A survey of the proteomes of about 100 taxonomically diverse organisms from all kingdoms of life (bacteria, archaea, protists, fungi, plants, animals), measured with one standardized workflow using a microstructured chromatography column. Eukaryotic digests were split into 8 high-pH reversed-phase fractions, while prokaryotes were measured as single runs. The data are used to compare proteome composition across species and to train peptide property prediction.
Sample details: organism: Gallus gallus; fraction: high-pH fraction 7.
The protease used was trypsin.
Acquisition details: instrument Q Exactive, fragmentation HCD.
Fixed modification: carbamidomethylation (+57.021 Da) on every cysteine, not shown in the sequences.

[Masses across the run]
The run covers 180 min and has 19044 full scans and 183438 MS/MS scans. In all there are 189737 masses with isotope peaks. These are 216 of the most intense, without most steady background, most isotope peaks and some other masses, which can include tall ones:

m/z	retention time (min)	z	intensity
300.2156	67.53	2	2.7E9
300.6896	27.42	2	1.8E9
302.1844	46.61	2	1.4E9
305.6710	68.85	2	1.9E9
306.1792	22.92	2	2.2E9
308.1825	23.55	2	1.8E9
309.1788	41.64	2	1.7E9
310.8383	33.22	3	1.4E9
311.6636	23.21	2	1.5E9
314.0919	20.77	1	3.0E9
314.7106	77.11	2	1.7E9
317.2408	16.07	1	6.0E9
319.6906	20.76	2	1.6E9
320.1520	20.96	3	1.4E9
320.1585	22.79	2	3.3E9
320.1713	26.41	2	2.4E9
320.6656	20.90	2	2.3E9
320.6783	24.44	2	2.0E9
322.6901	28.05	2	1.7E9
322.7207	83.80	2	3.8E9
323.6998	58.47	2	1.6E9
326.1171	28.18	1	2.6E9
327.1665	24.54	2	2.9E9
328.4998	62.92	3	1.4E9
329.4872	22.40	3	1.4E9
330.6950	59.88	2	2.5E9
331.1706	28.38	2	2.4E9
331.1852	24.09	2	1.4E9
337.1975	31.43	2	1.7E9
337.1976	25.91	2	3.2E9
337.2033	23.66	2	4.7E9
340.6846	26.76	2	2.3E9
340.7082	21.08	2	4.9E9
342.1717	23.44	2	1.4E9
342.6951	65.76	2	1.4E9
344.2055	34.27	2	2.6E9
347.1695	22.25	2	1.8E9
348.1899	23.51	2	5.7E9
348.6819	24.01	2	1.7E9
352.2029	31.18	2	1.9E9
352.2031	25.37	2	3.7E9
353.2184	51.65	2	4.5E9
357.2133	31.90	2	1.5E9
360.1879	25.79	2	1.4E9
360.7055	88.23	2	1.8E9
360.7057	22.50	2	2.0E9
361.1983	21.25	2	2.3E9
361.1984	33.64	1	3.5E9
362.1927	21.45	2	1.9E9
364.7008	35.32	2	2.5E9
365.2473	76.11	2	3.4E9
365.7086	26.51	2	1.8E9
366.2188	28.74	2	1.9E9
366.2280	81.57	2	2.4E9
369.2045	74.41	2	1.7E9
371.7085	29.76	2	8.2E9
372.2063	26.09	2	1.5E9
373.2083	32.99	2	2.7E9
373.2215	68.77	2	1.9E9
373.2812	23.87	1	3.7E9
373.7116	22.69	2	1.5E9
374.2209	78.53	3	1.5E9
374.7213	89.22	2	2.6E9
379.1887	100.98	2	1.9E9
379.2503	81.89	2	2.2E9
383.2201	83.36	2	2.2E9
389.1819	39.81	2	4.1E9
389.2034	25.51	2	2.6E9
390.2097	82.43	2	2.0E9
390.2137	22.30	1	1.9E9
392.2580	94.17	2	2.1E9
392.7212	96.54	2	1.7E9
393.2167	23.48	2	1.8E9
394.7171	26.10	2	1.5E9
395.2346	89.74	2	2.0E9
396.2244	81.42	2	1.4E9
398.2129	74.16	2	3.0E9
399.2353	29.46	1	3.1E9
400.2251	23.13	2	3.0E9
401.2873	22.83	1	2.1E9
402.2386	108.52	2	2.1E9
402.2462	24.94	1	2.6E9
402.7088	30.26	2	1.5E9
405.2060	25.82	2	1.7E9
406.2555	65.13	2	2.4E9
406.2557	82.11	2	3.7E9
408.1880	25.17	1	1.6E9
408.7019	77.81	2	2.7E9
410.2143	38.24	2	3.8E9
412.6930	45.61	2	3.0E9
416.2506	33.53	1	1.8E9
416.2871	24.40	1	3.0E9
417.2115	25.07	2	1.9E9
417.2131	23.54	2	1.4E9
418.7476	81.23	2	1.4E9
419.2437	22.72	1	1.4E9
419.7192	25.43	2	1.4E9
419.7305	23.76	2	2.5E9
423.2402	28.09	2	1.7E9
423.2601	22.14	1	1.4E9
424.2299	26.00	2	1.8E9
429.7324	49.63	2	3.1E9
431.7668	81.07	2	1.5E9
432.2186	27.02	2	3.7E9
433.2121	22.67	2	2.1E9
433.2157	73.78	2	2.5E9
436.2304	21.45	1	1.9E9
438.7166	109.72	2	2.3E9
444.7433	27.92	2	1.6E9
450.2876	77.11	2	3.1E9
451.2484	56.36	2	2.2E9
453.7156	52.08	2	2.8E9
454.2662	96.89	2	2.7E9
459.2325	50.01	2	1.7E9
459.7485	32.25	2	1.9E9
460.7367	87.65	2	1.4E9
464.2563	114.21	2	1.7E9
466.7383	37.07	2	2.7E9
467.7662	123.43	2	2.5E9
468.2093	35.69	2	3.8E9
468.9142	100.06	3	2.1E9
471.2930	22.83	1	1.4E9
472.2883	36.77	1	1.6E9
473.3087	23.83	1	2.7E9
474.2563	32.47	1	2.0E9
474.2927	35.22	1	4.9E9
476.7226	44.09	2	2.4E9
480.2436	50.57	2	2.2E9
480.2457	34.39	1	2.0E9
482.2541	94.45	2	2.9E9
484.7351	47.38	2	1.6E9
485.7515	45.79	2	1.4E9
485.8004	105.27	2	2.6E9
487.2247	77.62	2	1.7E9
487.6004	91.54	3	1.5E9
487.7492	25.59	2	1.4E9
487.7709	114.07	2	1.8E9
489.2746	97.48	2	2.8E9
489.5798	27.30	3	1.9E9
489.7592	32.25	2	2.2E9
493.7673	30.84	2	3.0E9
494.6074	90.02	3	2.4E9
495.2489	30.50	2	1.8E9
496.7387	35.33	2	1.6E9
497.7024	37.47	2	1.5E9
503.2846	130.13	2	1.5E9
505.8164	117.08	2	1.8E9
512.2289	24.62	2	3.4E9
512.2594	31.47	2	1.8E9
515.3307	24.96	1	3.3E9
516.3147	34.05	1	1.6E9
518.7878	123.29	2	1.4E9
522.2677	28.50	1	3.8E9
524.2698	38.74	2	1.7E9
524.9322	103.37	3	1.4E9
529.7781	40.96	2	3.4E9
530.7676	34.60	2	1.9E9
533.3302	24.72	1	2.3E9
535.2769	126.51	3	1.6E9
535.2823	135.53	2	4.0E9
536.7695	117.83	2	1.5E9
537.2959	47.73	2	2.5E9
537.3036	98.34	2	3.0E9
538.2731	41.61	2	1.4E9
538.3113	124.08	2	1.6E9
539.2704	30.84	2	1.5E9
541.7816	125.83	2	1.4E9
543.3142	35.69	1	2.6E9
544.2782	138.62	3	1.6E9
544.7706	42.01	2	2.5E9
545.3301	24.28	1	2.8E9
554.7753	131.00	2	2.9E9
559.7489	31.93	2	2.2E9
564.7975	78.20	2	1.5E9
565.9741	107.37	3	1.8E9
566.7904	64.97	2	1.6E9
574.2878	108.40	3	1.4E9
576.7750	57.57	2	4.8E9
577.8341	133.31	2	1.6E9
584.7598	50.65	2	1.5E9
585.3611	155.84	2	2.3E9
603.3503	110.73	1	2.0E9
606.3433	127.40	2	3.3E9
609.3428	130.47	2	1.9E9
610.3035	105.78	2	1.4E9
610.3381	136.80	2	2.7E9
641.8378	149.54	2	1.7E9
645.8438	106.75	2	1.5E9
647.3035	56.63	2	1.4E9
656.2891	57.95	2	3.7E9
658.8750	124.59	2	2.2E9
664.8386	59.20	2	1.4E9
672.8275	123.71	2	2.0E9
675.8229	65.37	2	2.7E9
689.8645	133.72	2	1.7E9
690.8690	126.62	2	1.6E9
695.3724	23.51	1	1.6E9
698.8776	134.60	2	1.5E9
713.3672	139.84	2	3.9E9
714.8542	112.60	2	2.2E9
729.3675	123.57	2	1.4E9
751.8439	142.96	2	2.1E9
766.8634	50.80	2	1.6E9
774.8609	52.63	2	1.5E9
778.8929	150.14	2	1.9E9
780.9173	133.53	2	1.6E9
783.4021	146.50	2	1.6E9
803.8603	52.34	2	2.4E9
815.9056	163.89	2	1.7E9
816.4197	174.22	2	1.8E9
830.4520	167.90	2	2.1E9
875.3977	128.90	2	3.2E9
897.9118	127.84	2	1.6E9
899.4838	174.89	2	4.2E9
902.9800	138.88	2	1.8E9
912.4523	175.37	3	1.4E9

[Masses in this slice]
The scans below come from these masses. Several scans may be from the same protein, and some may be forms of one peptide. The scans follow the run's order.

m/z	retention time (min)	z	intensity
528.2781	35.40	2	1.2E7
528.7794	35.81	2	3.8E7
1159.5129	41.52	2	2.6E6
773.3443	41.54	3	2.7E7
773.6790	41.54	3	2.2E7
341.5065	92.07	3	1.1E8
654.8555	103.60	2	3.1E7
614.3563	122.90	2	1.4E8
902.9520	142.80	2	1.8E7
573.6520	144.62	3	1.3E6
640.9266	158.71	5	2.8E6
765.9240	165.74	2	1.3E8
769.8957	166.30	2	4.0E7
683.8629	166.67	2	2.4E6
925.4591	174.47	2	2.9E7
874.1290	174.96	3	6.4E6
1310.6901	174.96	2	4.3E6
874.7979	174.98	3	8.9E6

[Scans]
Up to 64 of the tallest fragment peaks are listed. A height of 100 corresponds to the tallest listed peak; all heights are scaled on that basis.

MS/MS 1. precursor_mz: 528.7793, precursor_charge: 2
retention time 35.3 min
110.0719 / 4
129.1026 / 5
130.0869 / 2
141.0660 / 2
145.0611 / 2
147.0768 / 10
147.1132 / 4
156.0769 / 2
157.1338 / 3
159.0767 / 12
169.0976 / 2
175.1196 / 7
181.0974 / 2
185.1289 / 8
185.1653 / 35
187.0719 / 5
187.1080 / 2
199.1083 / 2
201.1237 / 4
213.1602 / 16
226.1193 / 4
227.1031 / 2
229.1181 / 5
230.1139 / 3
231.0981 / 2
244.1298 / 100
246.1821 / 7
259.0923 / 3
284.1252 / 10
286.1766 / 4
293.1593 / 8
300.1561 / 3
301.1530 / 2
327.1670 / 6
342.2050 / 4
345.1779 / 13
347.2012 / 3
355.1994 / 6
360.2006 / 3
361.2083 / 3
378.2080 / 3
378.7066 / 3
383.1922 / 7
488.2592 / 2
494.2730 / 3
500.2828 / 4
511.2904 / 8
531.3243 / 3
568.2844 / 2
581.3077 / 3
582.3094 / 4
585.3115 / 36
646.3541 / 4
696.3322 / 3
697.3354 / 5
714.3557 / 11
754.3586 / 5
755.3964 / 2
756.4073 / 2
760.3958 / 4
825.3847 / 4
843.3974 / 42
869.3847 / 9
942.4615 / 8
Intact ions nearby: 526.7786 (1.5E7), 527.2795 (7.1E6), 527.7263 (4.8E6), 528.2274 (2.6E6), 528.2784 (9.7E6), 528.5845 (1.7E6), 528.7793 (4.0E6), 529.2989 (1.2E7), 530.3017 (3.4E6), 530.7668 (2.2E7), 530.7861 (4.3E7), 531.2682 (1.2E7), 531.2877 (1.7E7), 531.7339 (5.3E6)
Sequences that fit: {"IVEEPQANR via the M+1 peak": 0.99}
Source protein: Serine/threonine-protein kinase OSR1 (OXSR1, A0A8V1ADH9)
Interpreted peaks:
175.12 → y1
360.20 → y3
488.26 → y4
585.31 → y5
293.16 → y5++
714.36 → y6
843.40 → y7
942.46 → y8
213.16 → b2
342.21 → b3
568.28 → y5-NH3
825.38 → y7-H2O
185.17 → a2

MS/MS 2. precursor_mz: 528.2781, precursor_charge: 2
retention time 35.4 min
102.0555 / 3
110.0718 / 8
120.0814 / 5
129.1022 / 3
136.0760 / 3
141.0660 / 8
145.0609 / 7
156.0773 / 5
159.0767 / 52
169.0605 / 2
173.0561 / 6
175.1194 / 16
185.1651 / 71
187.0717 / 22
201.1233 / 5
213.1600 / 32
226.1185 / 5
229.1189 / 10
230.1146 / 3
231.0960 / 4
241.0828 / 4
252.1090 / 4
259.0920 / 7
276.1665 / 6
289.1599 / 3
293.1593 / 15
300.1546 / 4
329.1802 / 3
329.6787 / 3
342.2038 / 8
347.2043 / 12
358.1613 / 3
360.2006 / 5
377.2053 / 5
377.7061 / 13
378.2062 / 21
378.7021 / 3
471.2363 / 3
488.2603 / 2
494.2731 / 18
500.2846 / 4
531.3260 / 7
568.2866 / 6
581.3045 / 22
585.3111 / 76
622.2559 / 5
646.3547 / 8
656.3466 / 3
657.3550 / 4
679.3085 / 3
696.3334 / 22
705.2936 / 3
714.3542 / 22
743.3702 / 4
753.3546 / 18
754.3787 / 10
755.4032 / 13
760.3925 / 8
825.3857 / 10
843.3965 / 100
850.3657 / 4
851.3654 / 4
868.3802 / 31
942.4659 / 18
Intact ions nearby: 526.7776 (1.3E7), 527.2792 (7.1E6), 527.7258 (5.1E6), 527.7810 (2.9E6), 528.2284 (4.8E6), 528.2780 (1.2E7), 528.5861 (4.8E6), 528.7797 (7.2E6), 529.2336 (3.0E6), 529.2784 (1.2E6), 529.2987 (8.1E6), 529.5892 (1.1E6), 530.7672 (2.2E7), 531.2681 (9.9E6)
Sequences that fit: {"IVEEPQANR": 0.99}
Source protein: Serine/threonine-protein kinase OSR1 (OXSR1, A0A8V1ADH9)
Interpreted peaks:
175.12 → y1
289.16 → y2
360.20 → y3
488.26 → y4
585.31 → y5
293.16 → y5++
714.35 → y6
843.40 → y7
942.47 → y8
213.16 → b2
342.20 → b3
825.39 → y7-H2O
185.17 → a2
201.12 → internal-VE-CO
226.12 → internal-PQ
229.12 → internal-VE
231.10 → internal-EE-CO
241.08 → internal-EE-H2O
259.09 → internal-EE
358.16 → internal-VEE
102.06 → imm E
Looks chimeric with: HNGPTDTTNDGTVVR/3 at m/z 528.58, with b2 252.11, y5 531.33, b6 622.26, y6 646.35, y7 760.39

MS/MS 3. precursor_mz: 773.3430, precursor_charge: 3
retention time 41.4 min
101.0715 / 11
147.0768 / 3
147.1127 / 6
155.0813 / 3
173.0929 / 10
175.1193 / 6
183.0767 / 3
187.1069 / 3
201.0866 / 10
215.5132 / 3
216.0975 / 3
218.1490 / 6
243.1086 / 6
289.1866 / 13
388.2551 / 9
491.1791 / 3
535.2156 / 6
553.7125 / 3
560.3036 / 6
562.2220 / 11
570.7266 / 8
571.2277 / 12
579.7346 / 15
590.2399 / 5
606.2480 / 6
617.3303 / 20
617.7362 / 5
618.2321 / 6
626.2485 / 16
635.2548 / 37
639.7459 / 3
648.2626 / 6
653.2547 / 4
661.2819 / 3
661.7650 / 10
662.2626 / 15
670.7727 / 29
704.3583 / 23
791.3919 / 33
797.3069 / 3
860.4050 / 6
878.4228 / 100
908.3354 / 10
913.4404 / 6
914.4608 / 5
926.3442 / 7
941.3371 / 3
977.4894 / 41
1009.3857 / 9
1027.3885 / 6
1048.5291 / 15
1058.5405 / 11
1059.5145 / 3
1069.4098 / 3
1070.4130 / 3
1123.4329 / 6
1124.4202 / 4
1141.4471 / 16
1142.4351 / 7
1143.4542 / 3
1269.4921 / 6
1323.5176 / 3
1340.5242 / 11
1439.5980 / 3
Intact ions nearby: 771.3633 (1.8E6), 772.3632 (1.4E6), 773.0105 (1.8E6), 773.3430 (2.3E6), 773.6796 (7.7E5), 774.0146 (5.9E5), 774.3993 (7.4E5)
Sequences that fit: {"EAAGSEHDETNQAVSSSGGDVAAK via the M+1 peak": 0.99}
Source protein: Protein kintoun (DNAAF2, A0A8V0Z924)
Interpreted peaks:
147.11 → y1
218.15 → y2
289.19 → y3
388.26 → y4
560.30 → y6
617.33 → y7
704.36 → y8
791.39 → y9
878.42 → y10
977.49 → y11
1048.53 → y12
201.09 → b2
797.31 → b8
926.34 → b9
1027.39 → b10
1141.45 → b11
571.23 → b11++
1269.49 → b12
635.25 → b12++
1340.52 → b13
670.77 → b13++
1439.60 → b14
860.41 → y10-H2O
183.08 → b2-H2O
908.34 → b9-H2O
1009.39 → b10-H2O
1123.43 → b11-H2O
1124.42 → b11-NH3
562.22 → b11-H2O++
626.25 → b12-H2O++
1323.52 → b13-NH3
661.77 → b13-H2O++
662.26 → b13-NH3++
173.09 → a2
187.11 → internal-VS
216.10 → internal-TN
243.11 → internal-NQ
101.07 → imm Q

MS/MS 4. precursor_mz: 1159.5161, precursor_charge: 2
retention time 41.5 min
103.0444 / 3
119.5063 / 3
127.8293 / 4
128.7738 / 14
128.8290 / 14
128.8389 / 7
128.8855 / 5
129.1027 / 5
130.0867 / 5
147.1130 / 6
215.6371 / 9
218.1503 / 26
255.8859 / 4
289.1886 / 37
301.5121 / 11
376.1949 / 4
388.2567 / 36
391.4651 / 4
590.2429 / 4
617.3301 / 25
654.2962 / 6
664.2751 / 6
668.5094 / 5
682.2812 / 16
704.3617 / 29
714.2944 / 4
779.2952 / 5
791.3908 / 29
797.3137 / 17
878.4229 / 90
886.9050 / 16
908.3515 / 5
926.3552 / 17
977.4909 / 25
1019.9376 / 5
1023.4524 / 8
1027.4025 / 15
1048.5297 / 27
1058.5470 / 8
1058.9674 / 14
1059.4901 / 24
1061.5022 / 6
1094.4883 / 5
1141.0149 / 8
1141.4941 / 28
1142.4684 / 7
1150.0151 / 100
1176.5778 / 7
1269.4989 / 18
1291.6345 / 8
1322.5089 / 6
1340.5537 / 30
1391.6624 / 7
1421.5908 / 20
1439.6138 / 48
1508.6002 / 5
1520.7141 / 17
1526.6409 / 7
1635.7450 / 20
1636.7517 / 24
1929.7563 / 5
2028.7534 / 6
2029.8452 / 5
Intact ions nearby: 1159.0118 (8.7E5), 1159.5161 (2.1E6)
Sequences that fit: {"EAAGSEHDETNQAVSSSGGDVAAK via the M+1 peak": 0.99}
Source protein: Protein kintoun (DNAAF2, A0A8V0Z924)
Interpreted peaks:
147.11 → y1
218.15 → y2
289.19 → y3
388.26 → y4
617.33 → y7
704.36 → y8
791.39 → y9
878.42 → y10
977.49 → y11
1048.53 → y12
1176.58 → y13
1391.66 → y15
1520.71 → y16
1635.75 → y17
886.91 → y18++
1023.45 → y21++
1058.97 → y22++
1094.49 → y23++
682.28 → b7
797.31 → b8
926.36 → b9
1027.40 → b10
1269.50 → b12
1340.55 → b13
1439.61 → b14
1526.64 → b15
1929.76 → b20
129.10 → y1-H2O
130.09 → y1-NH3
664.28 → b7-H2O
779.30 → b8-H2O
908.35 → b9-H2O
1322.51 → b13-H2O
1421.59 → b14-H2O
1508.60 → b15-H2O
1150.02 → parent-H2O++
1636.75 → y17 13C

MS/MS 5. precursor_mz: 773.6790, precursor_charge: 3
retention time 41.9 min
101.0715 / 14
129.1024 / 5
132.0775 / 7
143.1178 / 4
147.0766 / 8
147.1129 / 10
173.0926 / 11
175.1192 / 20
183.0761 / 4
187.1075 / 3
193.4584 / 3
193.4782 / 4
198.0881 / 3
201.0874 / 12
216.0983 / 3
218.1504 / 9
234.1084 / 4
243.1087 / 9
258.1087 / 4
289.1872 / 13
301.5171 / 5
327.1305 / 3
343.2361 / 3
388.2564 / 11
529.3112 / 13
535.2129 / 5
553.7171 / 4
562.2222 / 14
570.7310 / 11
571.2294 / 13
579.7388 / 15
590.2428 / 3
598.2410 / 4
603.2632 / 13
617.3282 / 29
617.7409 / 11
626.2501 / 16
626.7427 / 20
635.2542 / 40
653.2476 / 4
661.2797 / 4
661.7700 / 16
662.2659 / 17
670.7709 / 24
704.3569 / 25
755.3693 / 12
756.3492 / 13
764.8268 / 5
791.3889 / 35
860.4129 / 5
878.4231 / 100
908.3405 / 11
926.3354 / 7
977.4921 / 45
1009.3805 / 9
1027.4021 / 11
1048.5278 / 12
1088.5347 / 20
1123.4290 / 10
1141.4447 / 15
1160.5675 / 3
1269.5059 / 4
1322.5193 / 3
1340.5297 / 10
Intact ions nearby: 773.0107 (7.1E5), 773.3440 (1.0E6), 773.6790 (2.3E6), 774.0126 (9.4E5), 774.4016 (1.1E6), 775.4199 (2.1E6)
Sequences that fit: {"EAAGSEHDETNQAVSSSGGDVAAK via the M+2 peak": 0.99}
Source protein: Protein kintoun (DNAAF2, A0A8V0Z924)
Interpreted peaks:
147.11 → y1
218.15 → y2
289.19 → y3
388.26 → y4
617.33 → y7
704.36 → y8
791.39 → y9
878.42 → y10
977.49 → y11
1048.53 → y12
201.09 → b2
1027.40 → b10
1141.44 → b11
571.23 → b11++
1269.51 → b12
635.25 → b12++
1340.53 → b13
670.77 → b13++
129.10 → y1-H2O
860.41 → y10-H2O
183.08 → b2-H2O
908.34 → b9-H2O
1009.38 → b10-H2O
1123.43 → b11-H2O
562.22 → b11-H2O++
626.25 → b12-H2O++
626.74 → b12-NH3++
1322.52 → b13-H2O
661.77 → b13-H2O++
662.27 → b13-NH3++
173.09 → a2
187.11 → internal-VS
198.09 → internal-TN-H2O
216.10 → internal-TN
243.11 → internal-NQ
101.07 → imm Q

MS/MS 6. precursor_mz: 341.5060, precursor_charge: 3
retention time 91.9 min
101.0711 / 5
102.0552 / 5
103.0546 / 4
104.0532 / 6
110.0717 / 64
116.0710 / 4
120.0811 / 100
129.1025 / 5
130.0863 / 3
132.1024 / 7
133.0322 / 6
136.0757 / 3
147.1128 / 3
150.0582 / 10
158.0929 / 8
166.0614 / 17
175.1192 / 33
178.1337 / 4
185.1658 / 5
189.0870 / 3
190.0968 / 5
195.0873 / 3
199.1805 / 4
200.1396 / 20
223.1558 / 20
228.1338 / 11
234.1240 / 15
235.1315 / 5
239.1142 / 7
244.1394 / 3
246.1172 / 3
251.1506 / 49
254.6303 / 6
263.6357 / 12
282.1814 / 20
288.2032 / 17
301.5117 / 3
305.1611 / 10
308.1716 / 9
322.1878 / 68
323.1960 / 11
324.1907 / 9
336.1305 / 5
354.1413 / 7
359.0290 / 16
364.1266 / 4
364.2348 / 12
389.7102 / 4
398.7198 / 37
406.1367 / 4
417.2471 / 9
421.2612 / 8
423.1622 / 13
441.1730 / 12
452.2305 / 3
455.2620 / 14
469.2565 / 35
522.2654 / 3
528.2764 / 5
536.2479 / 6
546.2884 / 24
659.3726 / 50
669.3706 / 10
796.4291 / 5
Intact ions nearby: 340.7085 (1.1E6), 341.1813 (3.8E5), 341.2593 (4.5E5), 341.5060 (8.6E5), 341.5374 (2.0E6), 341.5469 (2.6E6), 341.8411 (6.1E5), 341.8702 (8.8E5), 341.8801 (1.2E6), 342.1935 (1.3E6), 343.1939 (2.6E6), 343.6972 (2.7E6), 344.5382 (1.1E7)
Sequences that fit: {"DTHSLFFR": 0.95}
Source protein: Dolichyl-diphosphooligosaccharide--protein glycosyltransferase 48 kDa subunit (DDOST, P48440)
Interpreted peaks:
175.12 → y1
322.19 → y2
469.26 → y3
235.13 → y3++
669.37 → y5
354.14 → b3
441.17 → b4
158.09 → y1-NH3
305.16 → y2-NH3
452.23 → y3-NH3
336.13 → b3-H2O
423.16 → b4-H2O
536.25 → b5-H2O
189.09 → a2
239.11 → internal-TH
110.07 → imm H
120.08 → imm F

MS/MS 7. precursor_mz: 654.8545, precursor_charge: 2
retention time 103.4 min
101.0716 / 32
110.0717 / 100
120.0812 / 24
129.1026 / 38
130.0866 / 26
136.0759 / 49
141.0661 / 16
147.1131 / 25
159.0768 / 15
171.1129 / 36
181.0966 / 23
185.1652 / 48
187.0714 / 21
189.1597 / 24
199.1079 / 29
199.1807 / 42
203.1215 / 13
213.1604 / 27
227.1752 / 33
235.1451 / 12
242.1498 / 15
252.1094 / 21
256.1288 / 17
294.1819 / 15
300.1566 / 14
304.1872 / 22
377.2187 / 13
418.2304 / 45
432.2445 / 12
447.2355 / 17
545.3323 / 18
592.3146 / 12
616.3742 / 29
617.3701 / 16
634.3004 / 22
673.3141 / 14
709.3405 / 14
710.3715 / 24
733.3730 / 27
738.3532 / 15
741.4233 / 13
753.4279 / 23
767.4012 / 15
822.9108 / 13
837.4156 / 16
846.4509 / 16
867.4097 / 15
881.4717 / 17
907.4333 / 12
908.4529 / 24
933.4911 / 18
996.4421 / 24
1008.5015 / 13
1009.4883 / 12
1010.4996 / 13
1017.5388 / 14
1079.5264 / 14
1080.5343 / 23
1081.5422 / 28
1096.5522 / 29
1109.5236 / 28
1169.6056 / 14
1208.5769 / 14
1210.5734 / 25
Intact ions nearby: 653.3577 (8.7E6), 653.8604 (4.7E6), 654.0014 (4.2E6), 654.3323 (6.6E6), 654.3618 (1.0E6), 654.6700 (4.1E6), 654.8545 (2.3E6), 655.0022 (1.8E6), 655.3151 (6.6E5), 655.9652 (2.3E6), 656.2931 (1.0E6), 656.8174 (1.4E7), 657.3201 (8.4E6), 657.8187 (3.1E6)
Sequences that fit: {"LVYSLVTDPSSK": 0.95}
Source protein: Protocadherin 1 (PCDH1, A0A8V0YE05)
Interpreted peaks:
147.11 → y1
418.23 → y4
634.30 → y6
733.37 → y7
846.45 → y8
933.49 → y9
1096.55 → y10
213.16 → b2
129.10 → y1-H2O
130.09 → y1-NH3
1079.53 → y10-NH3
185.17 → a2
136.08 → imm Y

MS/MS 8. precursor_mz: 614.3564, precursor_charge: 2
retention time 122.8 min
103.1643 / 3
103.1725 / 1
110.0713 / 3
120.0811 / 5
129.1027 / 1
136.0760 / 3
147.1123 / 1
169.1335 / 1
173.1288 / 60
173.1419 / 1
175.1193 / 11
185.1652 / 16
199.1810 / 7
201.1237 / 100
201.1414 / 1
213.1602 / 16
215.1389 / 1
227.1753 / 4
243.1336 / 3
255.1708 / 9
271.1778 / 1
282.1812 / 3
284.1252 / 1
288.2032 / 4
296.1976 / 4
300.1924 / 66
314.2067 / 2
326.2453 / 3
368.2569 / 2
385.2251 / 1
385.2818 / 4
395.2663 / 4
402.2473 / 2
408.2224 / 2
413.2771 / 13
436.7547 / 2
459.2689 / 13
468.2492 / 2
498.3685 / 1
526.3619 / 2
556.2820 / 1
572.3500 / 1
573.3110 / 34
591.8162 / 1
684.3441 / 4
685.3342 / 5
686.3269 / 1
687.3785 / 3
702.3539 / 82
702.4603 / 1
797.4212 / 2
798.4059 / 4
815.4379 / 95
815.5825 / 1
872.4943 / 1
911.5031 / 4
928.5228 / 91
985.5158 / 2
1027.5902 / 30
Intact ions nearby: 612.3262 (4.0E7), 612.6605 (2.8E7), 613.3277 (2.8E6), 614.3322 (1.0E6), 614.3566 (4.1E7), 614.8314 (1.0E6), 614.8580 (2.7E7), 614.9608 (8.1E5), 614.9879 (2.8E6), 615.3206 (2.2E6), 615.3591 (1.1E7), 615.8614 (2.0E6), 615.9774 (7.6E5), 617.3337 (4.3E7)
Sequences that fit: {"SLVLLENGNLR": 0.99}
Source protein: a variant or close relative of Dolichyl-diphosphooligosaccharide--protein glycosyltransferase 48 kDa subunit (DDOST, P48440)
Interpreted peaks:
175.12 → y1
288.20 → y2
402.25 → y3
459.27 → y4
573.31 → y5
702.35 → y6
815.44 → y7
408.22 → y7++
928.52 → y8
1027.59 → y9
201.12 → b2
300.19 → b3
413.28 → b4
526.36 → b5
271.18 → y2-NH3
556.28 → y5-NH3
684.34 → y6-H2O
685.33 → y6-NH3
797.42 → y7-H2O
798.41 → y7-NH3
911.50 → y8-NH3
282.18 → b3-H2O
395.27 → b4-H2O
173.13 → a2
385.28 → a4
498.37 → a5
185.17 → internal-LV-CO
199.18 → internal-LL-CO
213.16 → internal-LV
215.14 → internal-LE-CO
227.18 → internal-LL
243.13 → internal-LE
326.25 → internal-LVL

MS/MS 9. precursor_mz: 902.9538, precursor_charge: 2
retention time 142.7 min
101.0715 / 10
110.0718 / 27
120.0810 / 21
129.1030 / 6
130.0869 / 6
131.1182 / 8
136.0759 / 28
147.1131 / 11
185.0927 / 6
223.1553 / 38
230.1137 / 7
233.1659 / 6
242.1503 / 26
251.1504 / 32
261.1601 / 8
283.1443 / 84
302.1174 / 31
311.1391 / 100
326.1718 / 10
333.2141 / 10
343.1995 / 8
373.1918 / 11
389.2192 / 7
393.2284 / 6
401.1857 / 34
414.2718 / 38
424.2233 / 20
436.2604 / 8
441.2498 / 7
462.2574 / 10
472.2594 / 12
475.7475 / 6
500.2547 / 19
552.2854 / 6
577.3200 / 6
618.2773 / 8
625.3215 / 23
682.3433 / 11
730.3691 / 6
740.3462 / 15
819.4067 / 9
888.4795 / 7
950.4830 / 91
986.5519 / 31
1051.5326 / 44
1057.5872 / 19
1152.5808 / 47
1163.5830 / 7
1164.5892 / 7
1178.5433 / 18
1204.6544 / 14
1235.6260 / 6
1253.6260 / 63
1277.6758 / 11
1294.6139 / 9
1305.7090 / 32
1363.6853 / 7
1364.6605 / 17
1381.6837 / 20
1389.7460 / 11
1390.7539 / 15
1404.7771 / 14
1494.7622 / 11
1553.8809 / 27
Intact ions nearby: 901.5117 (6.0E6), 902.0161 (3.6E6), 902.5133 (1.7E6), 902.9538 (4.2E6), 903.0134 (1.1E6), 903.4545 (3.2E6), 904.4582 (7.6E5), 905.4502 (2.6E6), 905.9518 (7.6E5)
Sequences that fit: {"YFLQTTTPLDYESVK": 0.99}
Source protein: Protocadherin 1 (PCDH1, A0A8V0YE05)
Interpreted peaks:
147.11 → y1
333.21 → y3
462.26 → y4
625.32 → y5
740.35 → y6
950.48 → y8
475.75 → y8++
1051.53 → y9
1152.58 → y10
1253.63 → y11
1381.68 → y12
1494.76 → y13
311.14 → b2
424.22 → b3
552.29 → b4
129.10 → y1-H2O
130.09 → y1-NH3
1235.63 → y11-H2O
1363.69 → y12-H2O
1364.66 → y12-NH3
682.34 → y12-H2O++
283.14 → a2
230.11 → internal-QT
233.17 → internal-FL-CO
242.15 → internal-LQ
261.16 → internal-FL
326.17 → internal-PLD
343.20 → internal-LQT
389.22 → internal-FLQ
618.28 → internal-PLDYE
101.07 → imm Q
120.08 → imm F
136.08 → imm Y

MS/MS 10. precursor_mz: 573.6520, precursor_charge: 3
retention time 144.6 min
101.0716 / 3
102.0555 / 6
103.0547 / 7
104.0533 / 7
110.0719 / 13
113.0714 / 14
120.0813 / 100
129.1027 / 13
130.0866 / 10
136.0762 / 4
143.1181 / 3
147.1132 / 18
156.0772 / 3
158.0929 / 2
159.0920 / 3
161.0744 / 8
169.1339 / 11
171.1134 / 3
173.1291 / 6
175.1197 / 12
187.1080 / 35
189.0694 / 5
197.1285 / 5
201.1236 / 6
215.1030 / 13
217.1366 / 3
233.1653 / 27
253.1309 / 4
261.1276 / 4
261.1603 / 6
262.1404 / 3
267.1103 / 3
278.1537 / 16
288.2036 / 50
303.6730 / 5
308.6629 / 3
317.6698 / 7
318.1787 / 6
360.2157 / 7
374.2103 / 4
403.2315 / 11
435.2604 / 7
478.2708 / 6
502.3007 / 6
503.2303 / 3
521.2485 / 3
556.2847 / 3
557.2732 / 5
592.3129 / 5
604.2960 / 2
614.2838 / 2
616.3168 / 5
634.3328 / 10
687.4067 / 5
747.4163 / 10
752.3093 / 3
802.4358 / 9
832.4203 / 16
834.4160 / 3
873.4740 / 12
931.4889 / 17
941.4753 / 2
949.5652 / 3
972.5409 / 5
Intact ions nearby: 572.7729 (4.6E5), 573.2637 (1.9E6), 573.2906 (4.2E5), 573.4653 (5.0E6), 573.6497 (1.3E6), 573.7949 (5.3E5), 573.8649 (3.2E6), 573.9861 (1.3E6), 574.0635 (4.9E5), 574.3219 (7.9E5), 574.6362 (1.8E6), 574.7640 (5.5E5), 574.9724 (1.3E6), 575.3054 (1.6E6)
Sequences that fit: {"PGQHTLIVADAENLLK": 0.90}
Source protein: Dolichyl-diphosphooligosaccharide--protein glycosyltransferase 48 kDa subunit (DDOST, P48440)
Interpreted peaks:
147.11 → y1
687.41 → y6
802.44 → y7
873.47 → y8
972.54 → y9
521.25 → b5
261.13 → b5++
634.33 → b6
317.67 → b6++
747.42 → b7
374.21 → b7++
129.10 → y1-H2O
130.09 → y1-NH3
616.32 → b6-H2O
308.66 → b6-H2O++
101.07 → imm Q
102.06 → imm E
110.07 → imm H

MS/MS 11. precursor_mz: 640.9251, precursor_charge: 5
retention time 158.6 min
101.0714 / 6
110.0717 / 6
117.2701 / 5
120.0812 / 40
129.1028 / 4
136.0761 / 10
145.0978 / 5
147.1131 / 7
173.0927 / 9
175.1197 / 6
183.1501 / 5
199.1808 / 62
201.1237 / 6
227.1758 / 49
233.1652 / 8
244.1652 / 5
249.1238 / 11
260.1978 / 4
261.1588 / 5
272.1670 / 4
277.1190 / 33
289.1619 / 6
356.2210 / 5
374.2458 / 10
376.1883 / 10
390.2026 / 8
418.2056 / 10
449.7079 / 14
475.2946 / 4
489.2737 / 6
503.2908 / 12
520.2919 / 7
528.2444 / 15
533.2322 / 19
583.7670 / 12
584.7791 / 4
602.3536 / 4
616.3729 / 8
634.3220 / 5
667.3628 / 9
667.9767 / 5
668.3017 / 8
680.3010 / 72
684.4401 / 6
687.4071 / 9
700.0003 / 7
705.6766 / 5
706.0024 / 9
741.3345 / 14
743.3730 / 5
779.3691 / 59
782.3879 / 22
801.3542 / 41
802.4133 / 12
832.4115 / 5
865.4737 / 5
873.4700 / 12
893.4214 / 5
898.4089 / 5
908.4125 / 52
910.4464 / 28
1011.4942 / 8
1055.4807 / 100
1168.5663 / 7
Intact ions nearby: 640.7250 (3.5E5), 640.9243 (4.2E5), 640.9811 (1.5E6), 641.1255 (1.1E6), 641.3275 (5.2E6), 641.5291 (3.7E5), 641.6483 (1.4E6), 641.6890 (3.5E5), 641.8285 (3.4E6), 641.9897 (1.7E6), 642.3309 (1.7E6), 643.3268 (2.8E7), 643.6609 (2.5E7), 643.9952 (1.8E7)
Sequences that fit: {"TAVIDHHNYDISDPGQHTLIVADAENLLK via the M+1 peak": 0.80, "TAVIDHHNYDISDPGQ[+0.9840]HTLIVADAENLLK": 0.05}
Source protein: Dolichyl-diphosphooligosaccharide--protein glycosyltransferase 48 kDa subunit (DDOST, P48440)
Interpreted peaks (first sequence):
147.11 → y1
260.20 → y2
244.17 → y4++
616.37 → y5
687.41 → y6
873.47 → y8
173.09 → b2
583.77 → b10++
741.33 → b13++
667.98 → b18+++
705.68 → b19+++
743.37 → b20+++
129.10 → y1-H2O
145.10 → a2
101.07 → imm Q
110.07 → imm H
136.08 → imm Y

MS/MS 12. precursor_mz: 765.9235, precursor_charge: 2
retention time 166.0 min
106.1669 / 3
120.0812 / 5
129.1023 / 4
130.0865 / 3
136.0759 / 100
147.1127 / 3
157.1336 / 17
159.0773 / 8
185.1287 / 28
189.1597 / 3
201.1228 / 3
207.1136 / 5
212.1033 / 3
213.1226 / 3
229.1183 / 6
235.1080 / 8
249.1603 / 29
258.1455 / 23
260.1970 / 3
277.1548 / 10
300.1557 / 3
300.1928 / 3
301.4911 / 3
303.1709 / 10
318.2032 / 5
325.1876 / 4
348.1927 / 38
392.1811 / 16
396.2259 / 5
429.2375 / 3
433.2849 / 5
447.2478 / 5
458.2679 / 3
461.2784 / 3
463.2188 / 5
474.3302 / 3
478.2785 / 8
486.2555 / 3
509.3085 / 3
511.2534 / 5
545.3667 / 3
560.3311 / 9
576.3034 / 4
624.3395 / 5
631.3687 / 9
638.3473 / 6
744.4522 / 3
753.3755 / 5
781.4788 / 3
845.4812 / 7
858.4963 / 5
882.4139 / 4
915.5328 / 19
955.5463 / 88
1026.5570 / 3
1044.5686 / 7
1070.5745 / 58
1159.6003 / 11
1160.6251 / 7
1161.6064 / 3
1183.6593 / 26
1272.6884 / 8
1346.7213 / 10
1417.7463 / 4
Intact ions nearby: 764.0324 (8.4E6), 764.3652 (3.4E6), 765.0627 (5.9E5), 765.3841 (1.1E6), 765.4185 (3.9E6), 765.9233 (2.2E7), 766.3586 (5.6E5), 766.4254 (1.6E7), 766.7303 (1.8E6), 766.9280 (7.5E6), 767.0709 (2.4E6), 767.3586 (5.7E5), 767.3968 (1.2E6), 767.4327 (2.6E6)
Sequences that fit: {"TGVLDEPCIATILK via the M+1 peak": 0.90}
Source protein: Serine/threonine-protein kinase OSR1 (OXSR1, A0A8V1ADH9)
Interpreted peaks:
147.11 → y1
260.20 → y2
474.33 → y4
545.37 → y5
915.53 → y8
458.27 → y8++
1044.57 → y9
1159.60 → y10
1272.69 → y11
159.08 → b2
258.15 → b3
486.26 → b5
129.10 → y1-H2O
130.09 → y1-NH3
1026.56 → y9-H2O

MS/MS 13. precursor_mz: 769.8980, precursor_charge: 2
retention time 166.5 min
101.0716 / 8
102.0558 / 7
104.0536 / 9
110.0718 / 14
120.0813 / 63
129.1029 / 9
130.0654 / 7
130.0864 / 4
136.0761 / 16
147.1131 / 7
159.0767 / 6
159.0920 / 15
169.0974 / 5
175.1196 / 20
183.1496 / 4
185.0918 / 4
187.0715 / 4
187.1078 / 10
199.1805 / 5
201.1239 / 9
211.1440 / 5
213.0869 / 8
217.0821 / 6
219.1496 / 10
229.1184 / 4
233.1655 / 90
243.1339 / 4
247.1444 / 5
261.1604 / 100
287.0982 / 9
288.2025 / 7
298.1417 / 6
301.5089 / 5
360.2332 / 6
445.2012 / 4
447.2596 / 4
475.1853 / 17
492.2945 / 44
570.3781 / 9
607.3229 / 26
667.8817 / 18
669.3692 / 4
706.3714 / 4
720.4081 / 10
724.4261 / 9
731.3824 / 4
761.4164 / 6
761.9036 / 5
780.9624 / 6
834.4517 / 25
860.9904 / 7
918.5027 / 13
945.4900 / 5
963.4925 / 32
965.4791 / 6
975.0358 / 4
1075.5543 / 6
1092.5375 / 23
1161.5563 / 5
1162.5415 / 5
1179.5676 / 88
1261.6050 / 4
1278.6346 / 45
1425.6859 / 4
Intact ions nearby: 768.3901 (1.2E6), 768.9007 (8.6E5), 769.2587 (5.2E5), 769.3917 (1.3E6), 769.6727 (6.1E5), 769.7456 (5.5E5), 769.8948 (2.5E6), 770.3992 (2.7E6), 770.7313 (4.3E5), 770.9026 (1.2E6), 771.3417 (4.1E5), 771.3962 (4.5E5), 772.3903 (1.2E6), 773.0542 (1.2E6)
Sequences that fit: {"LFVSEENIDGFLR": 0.99}
Source protein: Protein kintoun (DNAAF2, A0A8V0Z924)
Interpreted peaks:
175.12 → y1
288.20 → y2
492.29 → y4
607.32 → y5
720.41 → y6
834.45 → y7
963.49 → y8
1092.54 → y9
1179.57 → y10
1278.63 → y11
261.16 → b2
360.23 → b3
447.26 → b4
945.49 → y8-H2O
1161.56 → y10-H2O
1162.54 → y10-NH3
1261.61 → y11-NH3
233.17 → a2
169.10 → internal-VS-H2O
187.11 → internal-VS
201.12 → internal-ID-CO
217.08 → internal-SE
219.15 → internal-FV-CO
229.12 → internal-ID
247.14 → internal-FV
102.06 → imm E
120.08 → imm F

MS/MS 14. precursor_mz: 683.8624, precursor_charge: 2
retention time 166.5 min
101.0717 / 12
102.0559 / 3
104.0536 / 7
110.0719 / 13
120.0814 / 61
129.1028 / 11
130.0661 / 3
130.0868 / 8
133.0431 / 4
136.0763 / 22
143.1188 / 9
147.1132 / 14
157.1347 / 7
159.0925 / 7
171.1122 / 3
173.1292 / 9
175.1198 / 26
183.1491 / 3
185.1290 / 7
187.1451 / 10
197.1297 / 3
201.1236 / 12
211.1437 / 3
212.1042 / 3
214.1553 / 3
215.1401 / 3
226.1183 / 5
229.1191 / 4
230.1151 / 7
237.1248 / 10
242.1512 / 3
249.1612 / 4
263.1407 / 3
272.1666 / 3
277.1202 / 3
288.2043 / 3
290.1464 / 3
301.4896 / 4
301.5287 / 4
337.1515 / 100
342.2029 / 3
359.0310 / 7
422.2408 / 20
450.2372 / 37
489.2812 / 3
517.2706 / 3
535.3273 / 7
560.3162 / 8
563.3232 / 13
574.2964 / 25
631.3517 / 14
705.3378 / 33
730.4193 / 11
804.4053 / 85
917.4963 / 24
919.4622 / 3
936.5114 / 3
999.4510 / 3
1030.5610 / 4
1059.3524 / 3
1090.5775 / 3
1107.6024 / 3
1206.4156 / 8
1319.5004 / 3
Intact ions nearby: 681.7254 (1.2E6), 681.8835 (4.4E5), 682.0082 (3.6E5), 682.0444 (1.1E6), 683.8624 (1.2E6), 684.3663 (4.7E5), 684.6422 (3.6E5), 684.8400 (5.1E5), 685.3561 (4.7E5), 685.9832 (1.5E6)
Sequences that fit: {"[-17.0265]-QPQLIVMGNLDR": 0.99}
Source protein: Protocadherin 1 (PCDH1, A0A8V0YE05)
Interpreted peaks:
175.12 → y1
290.15 → y2
517.27 → y4
574.30 → y5
705.34 → y6
804.41 → y7
917.50 → y8
337.15 → b3
450.24 → b4
563.32 → b5
422.24 → a4
535.33 → a5
201.12 → internal-LD-CO
214.16 → internal-QL-CO
226.12 → internal-PQ
229.12 → internal-LD
242.15 → internal-QL
101.07 → imm Q
104.05 → imm M

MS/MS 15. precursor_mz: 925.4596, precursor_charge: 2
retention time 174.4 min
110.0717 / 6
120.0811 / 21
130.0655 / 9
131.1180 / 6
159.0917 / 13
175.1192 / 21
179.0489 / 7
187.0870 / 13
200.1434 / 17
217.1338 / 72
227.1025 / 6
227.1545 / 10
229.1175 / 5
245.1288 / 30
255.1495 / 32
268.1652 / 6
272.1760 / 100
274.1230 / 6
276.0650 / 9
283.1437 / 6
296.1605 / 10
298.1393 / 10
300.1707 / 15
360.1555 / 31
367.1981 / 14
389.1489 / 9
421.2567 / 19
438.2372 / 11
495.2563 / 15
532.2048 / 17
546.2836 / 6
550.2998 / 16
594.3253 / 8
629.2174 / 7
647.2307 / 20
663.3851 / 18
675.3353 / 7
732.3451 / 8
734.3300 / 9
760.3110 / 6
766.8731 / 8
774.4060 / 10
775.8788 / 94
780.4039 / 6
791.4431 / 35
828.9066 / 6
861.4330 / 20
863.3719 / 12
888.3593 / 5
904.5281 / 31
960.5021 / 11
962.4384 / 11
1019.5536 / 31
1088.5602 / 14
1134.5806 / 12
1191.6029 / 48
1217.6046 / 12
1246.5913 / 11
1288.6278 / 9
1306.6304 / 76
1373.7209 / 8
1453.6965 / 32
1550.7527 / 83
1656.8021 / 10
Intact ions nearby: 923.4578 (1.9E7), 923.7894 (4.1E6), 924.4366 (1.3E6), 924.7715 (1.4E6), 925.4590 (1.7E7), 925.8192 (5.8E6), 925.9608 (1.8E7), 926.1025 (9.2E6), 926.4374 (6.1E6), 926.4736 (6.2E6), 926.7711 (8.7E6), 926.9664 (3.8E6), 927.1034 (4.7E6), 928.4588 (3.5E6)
Sequences that fit: {"WIPFDGDDIQLEFVR": 0.99}
Source protein: Dolichyl-diphosphooligosaccharide--protein glycosyltransferase 48 kDa subunit (DDOST, P48440)
Interpreted peaks:
175.12 → y1
421.26 → y3
550.30 → y4
663.39 → y5
791.44 → y6
904.53 → y7
1019.55 → y8
1134.58 → y9
1191.60 → y10
1306.63 → y11
1453.70 → y12
1550.75 → y13
775.88 → y13++
300.17 → b2
1288.63 → y11-H2O
766.87 → y13-H2O++
272.18 → a2
217.13 → internal-PF-CO
229.12 → internal-DI
245.13 → internal-PF
360.16 → internal-PFD
532.20 → internal-PFDGD
647.23 → internal-PFDGDD
120.08 → imm F
159.09 → imm W
Looks chimeric with: ICDPGLTSFEPEALGNLVEGMDFHK/3 at m/z 926.10, with b2 274.12, b3 389.15, y6 734.33, y7 863.37, y8 962.44, y11 1246.59, y15 1656.80

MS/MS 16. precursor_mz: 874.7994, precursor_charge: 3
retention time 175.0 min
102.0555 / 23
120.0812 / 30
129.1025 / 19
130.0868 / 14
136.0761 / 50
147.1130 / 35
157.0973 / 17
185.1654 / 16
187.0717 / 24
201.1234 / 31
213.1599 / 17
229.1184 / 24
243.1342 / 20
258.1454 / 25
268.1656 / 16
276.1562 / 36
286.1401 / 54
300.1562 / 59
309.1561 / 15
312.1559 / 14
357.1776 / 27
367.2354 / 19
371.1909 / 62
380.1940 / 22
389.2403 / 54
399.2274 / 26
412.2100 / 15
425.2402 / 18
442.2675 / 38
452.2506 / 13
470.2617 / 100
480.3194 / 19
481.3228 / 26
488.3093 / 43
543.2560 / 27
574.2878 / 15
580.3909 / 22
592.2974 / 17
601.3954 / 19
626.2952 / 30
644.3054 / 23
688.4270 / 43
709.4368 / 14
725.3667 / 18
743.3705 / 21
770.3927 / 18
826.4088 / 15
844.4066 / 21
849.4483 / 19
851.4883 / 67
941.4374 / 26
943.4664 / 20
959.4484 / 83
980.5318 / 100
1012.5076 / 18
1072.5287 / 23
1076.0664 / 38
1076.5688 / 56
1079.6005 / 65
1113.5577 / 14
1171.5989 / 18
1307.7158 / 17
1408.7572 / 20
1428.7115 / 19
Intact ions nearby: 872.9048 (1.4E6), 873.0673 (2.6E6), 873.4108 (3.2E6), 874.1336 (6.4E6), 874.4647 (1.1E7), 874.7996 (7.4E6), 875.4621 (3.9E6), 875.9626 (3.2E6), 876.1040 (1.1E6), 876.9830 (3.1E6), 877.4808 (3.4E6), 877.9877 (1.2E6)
Sequences that fit: {"VGELAPPNAYTVTDLVEYSIVIEK via the M+2 peak": 0.99}
Source protein: Dolichyl-diphosphooligosaccharide--protein glycosyltransferase 48 kDa subunit (DDOST, P48440)
Interpreted peaks:
147.11 → y1
276.16 → y2
389.24 → y3
488.31 → y4
601.40 → y5
688.43 → y6
851.49 → y7
980.53 → y8
1079.60 → y9
1307.72 → y11
1408.76 → y12
1076.07 → y19++
157.10 → b2
286.14 → b3
399.23 → b4
470.26 → b5
849.45 → b9
1012.51 → b10
1113.56 → b11
1428.71 → b14
130.09 → y1-NH3
452.25 → b5-H2O
129.10 → a2
258.15 → a3
442.27 → a5
185.17 → internal-LV-CO
187.07 → internal-GE
201.12 → internal-TV
213.16 → internal-LV
229.12 → internal-DL
243.13 → internal-EL
300.16 → internal-GEL
309.16 → internal-PPN
371.19 → internal-GELA
380.19 → internal-APPN
543.26 → internal-PPNAY
644.31 → internal-PPNAYT
102.06 → imm E
136.08 → imm Y
1076.57 → y19++ 13C

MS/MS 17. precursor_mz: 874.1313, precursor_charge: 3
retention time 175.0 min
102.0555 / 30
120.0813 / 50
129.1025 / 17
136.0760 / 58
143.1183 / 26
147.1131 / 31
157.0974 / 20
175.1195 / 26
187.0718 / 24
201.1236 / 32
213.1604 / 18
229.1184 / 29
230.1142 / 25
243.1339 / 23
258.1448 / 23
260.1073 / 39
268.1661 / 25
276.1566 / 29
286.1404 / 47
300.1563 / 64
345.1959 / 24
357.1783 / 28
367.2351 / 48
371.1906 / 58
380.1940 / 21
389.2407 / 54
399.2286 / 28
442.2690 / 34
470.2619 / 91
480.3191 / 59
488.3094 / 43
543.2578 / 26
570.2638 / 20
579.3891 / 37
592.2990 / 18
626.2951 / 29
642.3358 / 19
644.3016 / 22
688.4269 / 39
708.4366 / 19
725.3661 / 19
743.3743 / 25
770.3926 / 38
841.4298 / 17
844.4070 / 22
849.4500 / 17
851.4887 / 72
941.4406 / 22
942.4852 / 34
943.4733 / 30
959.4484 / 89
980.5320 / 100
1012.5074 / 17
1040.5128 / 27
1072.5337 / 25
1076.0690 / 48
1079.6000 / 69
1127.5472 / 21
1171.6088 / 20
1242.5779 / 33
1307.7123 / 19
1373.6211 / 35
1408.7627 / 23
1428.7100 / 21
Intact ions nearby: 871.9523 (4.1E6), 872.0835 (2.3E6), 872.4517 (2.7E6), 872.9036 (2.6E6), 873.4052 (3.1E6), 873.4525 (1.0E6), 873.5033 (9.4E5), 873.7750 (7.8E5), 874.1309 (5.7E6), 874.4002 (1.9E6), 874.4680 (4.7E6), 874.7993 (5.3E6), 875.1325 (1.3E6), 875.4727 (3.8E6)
Sequences that fit: {"VGELAPPNAYTVTDLVEYSIVIEK": 0.99}
Source protein: Dolichyl-diphosphooligosaccharide--protein glycosyltransferase 48 kDa subunit (DDOST, P48440)
Interpreted peaks:
147.11 → y1
276.16 → y2
389.24 → y3
488.31 → y4
688.43 → y6
851.49 → y7
980.53 → y8
1079.60 → y9
1307.71 → y11
1408.76 → y12
1076.07 → y19++
157.10 → b2
286.14 → b3
399.23 → b4
470.26 → b5
849.45 → b9
1012.51 → b10
1428.71 → b14
129.10 → a2
258.14 → a3
442.27 → a5
300.16 → internal-GEL
371.19 → internal-GELA
380.19 → internal-APPN
543.26 → internal-PPNAY
644.30 → internal-PPNAYT
102.06 → imm E
136.08 → imm Y

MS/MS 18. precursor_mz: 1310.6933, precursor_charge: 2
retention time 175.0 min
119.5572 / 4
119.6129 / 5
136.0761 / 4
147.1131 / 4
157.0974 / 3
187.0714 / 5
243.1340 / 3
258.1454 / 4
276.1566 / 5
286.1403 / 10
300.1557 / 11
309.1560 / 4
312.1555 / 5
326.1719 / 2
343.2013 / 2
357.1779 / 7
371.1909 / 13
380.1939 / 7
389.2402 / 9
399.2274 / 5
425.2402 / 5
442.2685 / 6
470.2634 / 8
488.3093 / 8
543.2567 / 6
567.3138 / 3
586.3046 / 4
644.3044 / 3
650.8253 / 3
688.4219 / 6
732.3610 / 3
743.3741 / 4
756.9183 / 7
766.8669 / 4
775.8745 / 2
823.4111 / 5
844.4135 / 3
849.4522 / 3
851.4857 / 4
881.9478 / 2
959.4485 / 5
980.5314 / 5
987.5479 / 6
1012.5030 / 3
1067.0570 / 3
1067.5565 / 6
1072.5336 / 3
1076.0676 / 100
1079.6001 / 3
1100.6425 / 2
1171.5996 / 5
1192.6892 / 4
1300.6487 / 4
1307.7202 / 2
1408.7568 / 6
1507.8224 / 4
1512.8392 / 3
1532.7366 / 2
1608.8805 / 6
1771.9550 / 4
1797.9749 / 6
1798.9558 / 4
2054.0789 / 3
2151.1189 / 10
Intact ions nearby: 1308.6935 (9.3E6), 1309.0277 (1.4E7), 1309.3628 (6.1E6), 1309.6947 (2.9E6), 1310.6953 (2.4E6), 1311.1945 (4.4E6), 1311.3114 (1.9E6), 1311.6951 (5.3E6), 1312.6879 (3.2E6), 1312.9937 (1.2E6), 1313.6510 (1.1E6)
Same neutral mass as scan 17, at another charge and at about the same time. Recurring here: that scan's y4, y6, y7, y8, y9, y11, y12 and y19++.
Sequences that fit: {"VGELAPPNAYTVTDLVEYSIVIEK": 0.99}
Source protein: Dolichyl-diphosphooligosaccharide--protein glycosyltransferase 48 kDa subunit (DDOST, P48440)
Interpreted peaks:
147.11 → y1
276.16 → y2
389.24 → y3
488.31 → y4
688.42 → y6
851.49 → y7
980.53 → y8
1079.60 → y9
1192.69 → y10
1307.72 → y11
1408.76 → y12
1507.82 → y13
1608.88 → y14
1771.96 → y15
2054.08 → y18
2151.12 → y19
1076.07 → y19++
157.10 → b2
286.14 → b3
399.23 → b4
470.26 → b5
567.31 → b6
849.45 → b9
1012.50 → b10
1067.06 → y19-H2O++
1067.56 → y19-NH3++
258.15 → a3
442.27 → a5
187.07 → internal-GE
243.13 → internal-EL
300.16 → internal-GEL
309.16 → internal-PPN
371.19 → internal-GELA
380.19 → internal-APPN
543.26 → internal-PPNAY
644.30 → internal-PPNAYT
136.08 → imm Y

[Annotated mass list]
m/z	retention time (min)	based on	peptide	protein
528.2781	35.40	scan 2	IVEEPQANR	OXSR1
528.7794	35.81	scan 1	IVEEPQANR via the M+1 peak	OXSR1
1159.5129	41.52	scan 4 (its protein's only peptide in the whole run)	EAAGSEHDETNQAVSSSGGDVAAK via the M+1 peak	DNAAF2 (rests on one peptide)
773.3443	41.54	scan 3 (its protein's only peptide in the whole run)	EAAGSEHDETNQAVSSSGGDVAAK via the M+1 peak	DNAAF2 (rests on one peptide)
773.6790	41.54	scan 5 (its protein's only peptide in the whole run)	EAAGSEHDETNQAVSSSGGDVAAK via the M+2 peak	DNAAF2 (rests on one peptide)
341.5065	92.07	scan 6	DTHSLFFR	DDOST
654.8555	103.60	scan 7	LVYSLVTDPSSK	PCDH1
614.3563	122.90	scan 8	SLVLLENGNLR	a variant or close relative of DDOST
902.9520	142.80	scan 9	YFLQTTTPLDYESVK	PCDH1
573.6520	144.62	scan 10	PGQHTLIVADAENLLK	DDOST
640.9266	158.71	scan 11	TAVIDHHNYDISDPGQHTLIVADAENLLK via the M+1 peak (uncertain)	DDOST
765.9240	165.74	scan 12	TGVLDEPCIATILK via the M+1 peak	OXSR1
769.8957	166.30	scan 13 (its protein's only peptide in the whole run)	LFVSEENIDGFLR	DNAAF2 (rests on one peptide)
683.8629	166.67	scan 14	[-17.0265]-QPQLIVMGNLDR	PCDH1
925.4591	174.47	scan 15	WIPFDGDDIQLEFVR	DDOST
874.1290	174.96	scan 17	VGELAPPNAYTVTDLVEYSIVIEK	DDOST
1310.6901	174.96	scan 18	VGELAPPNAYTVTDLVEYSIVIEK	DDOST
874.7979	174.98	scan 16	VGELAPPNAYTVTDLVEYSIVIEK via the M+2 peak	DDOST

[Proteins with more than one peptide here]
- Scans 1, 2 and 12: 2 peptides of Serine/threonine-protein kinase OSR1 (OXSR1, A0A8V1ADH9). These scans cover residues 151-164 and 531-539 of its 569 residues.
- Scans 3, 4, 5 and 13: 2 peptides of Protein kintoun (DNAAF2, A0A8V0Z924). These scans cover residues 532-544 and 581-604 of its 734 residues.
- Scans 6, 8, 10, 11, 15, 16, 17 and 18: 6 peptides of Dolichyl-diphosphooligosaccharide--protein glycosyltransferase 48 kDa subunit (DDOST, P48440) or of its close relatives.
- Scans 7, 9 and 14: 3 peptides of Protocadherin 1 (PCDH1, A0A8V0YE05). These scans cover residues 221-232, 448-462 and 533-544 of its 1225 residues.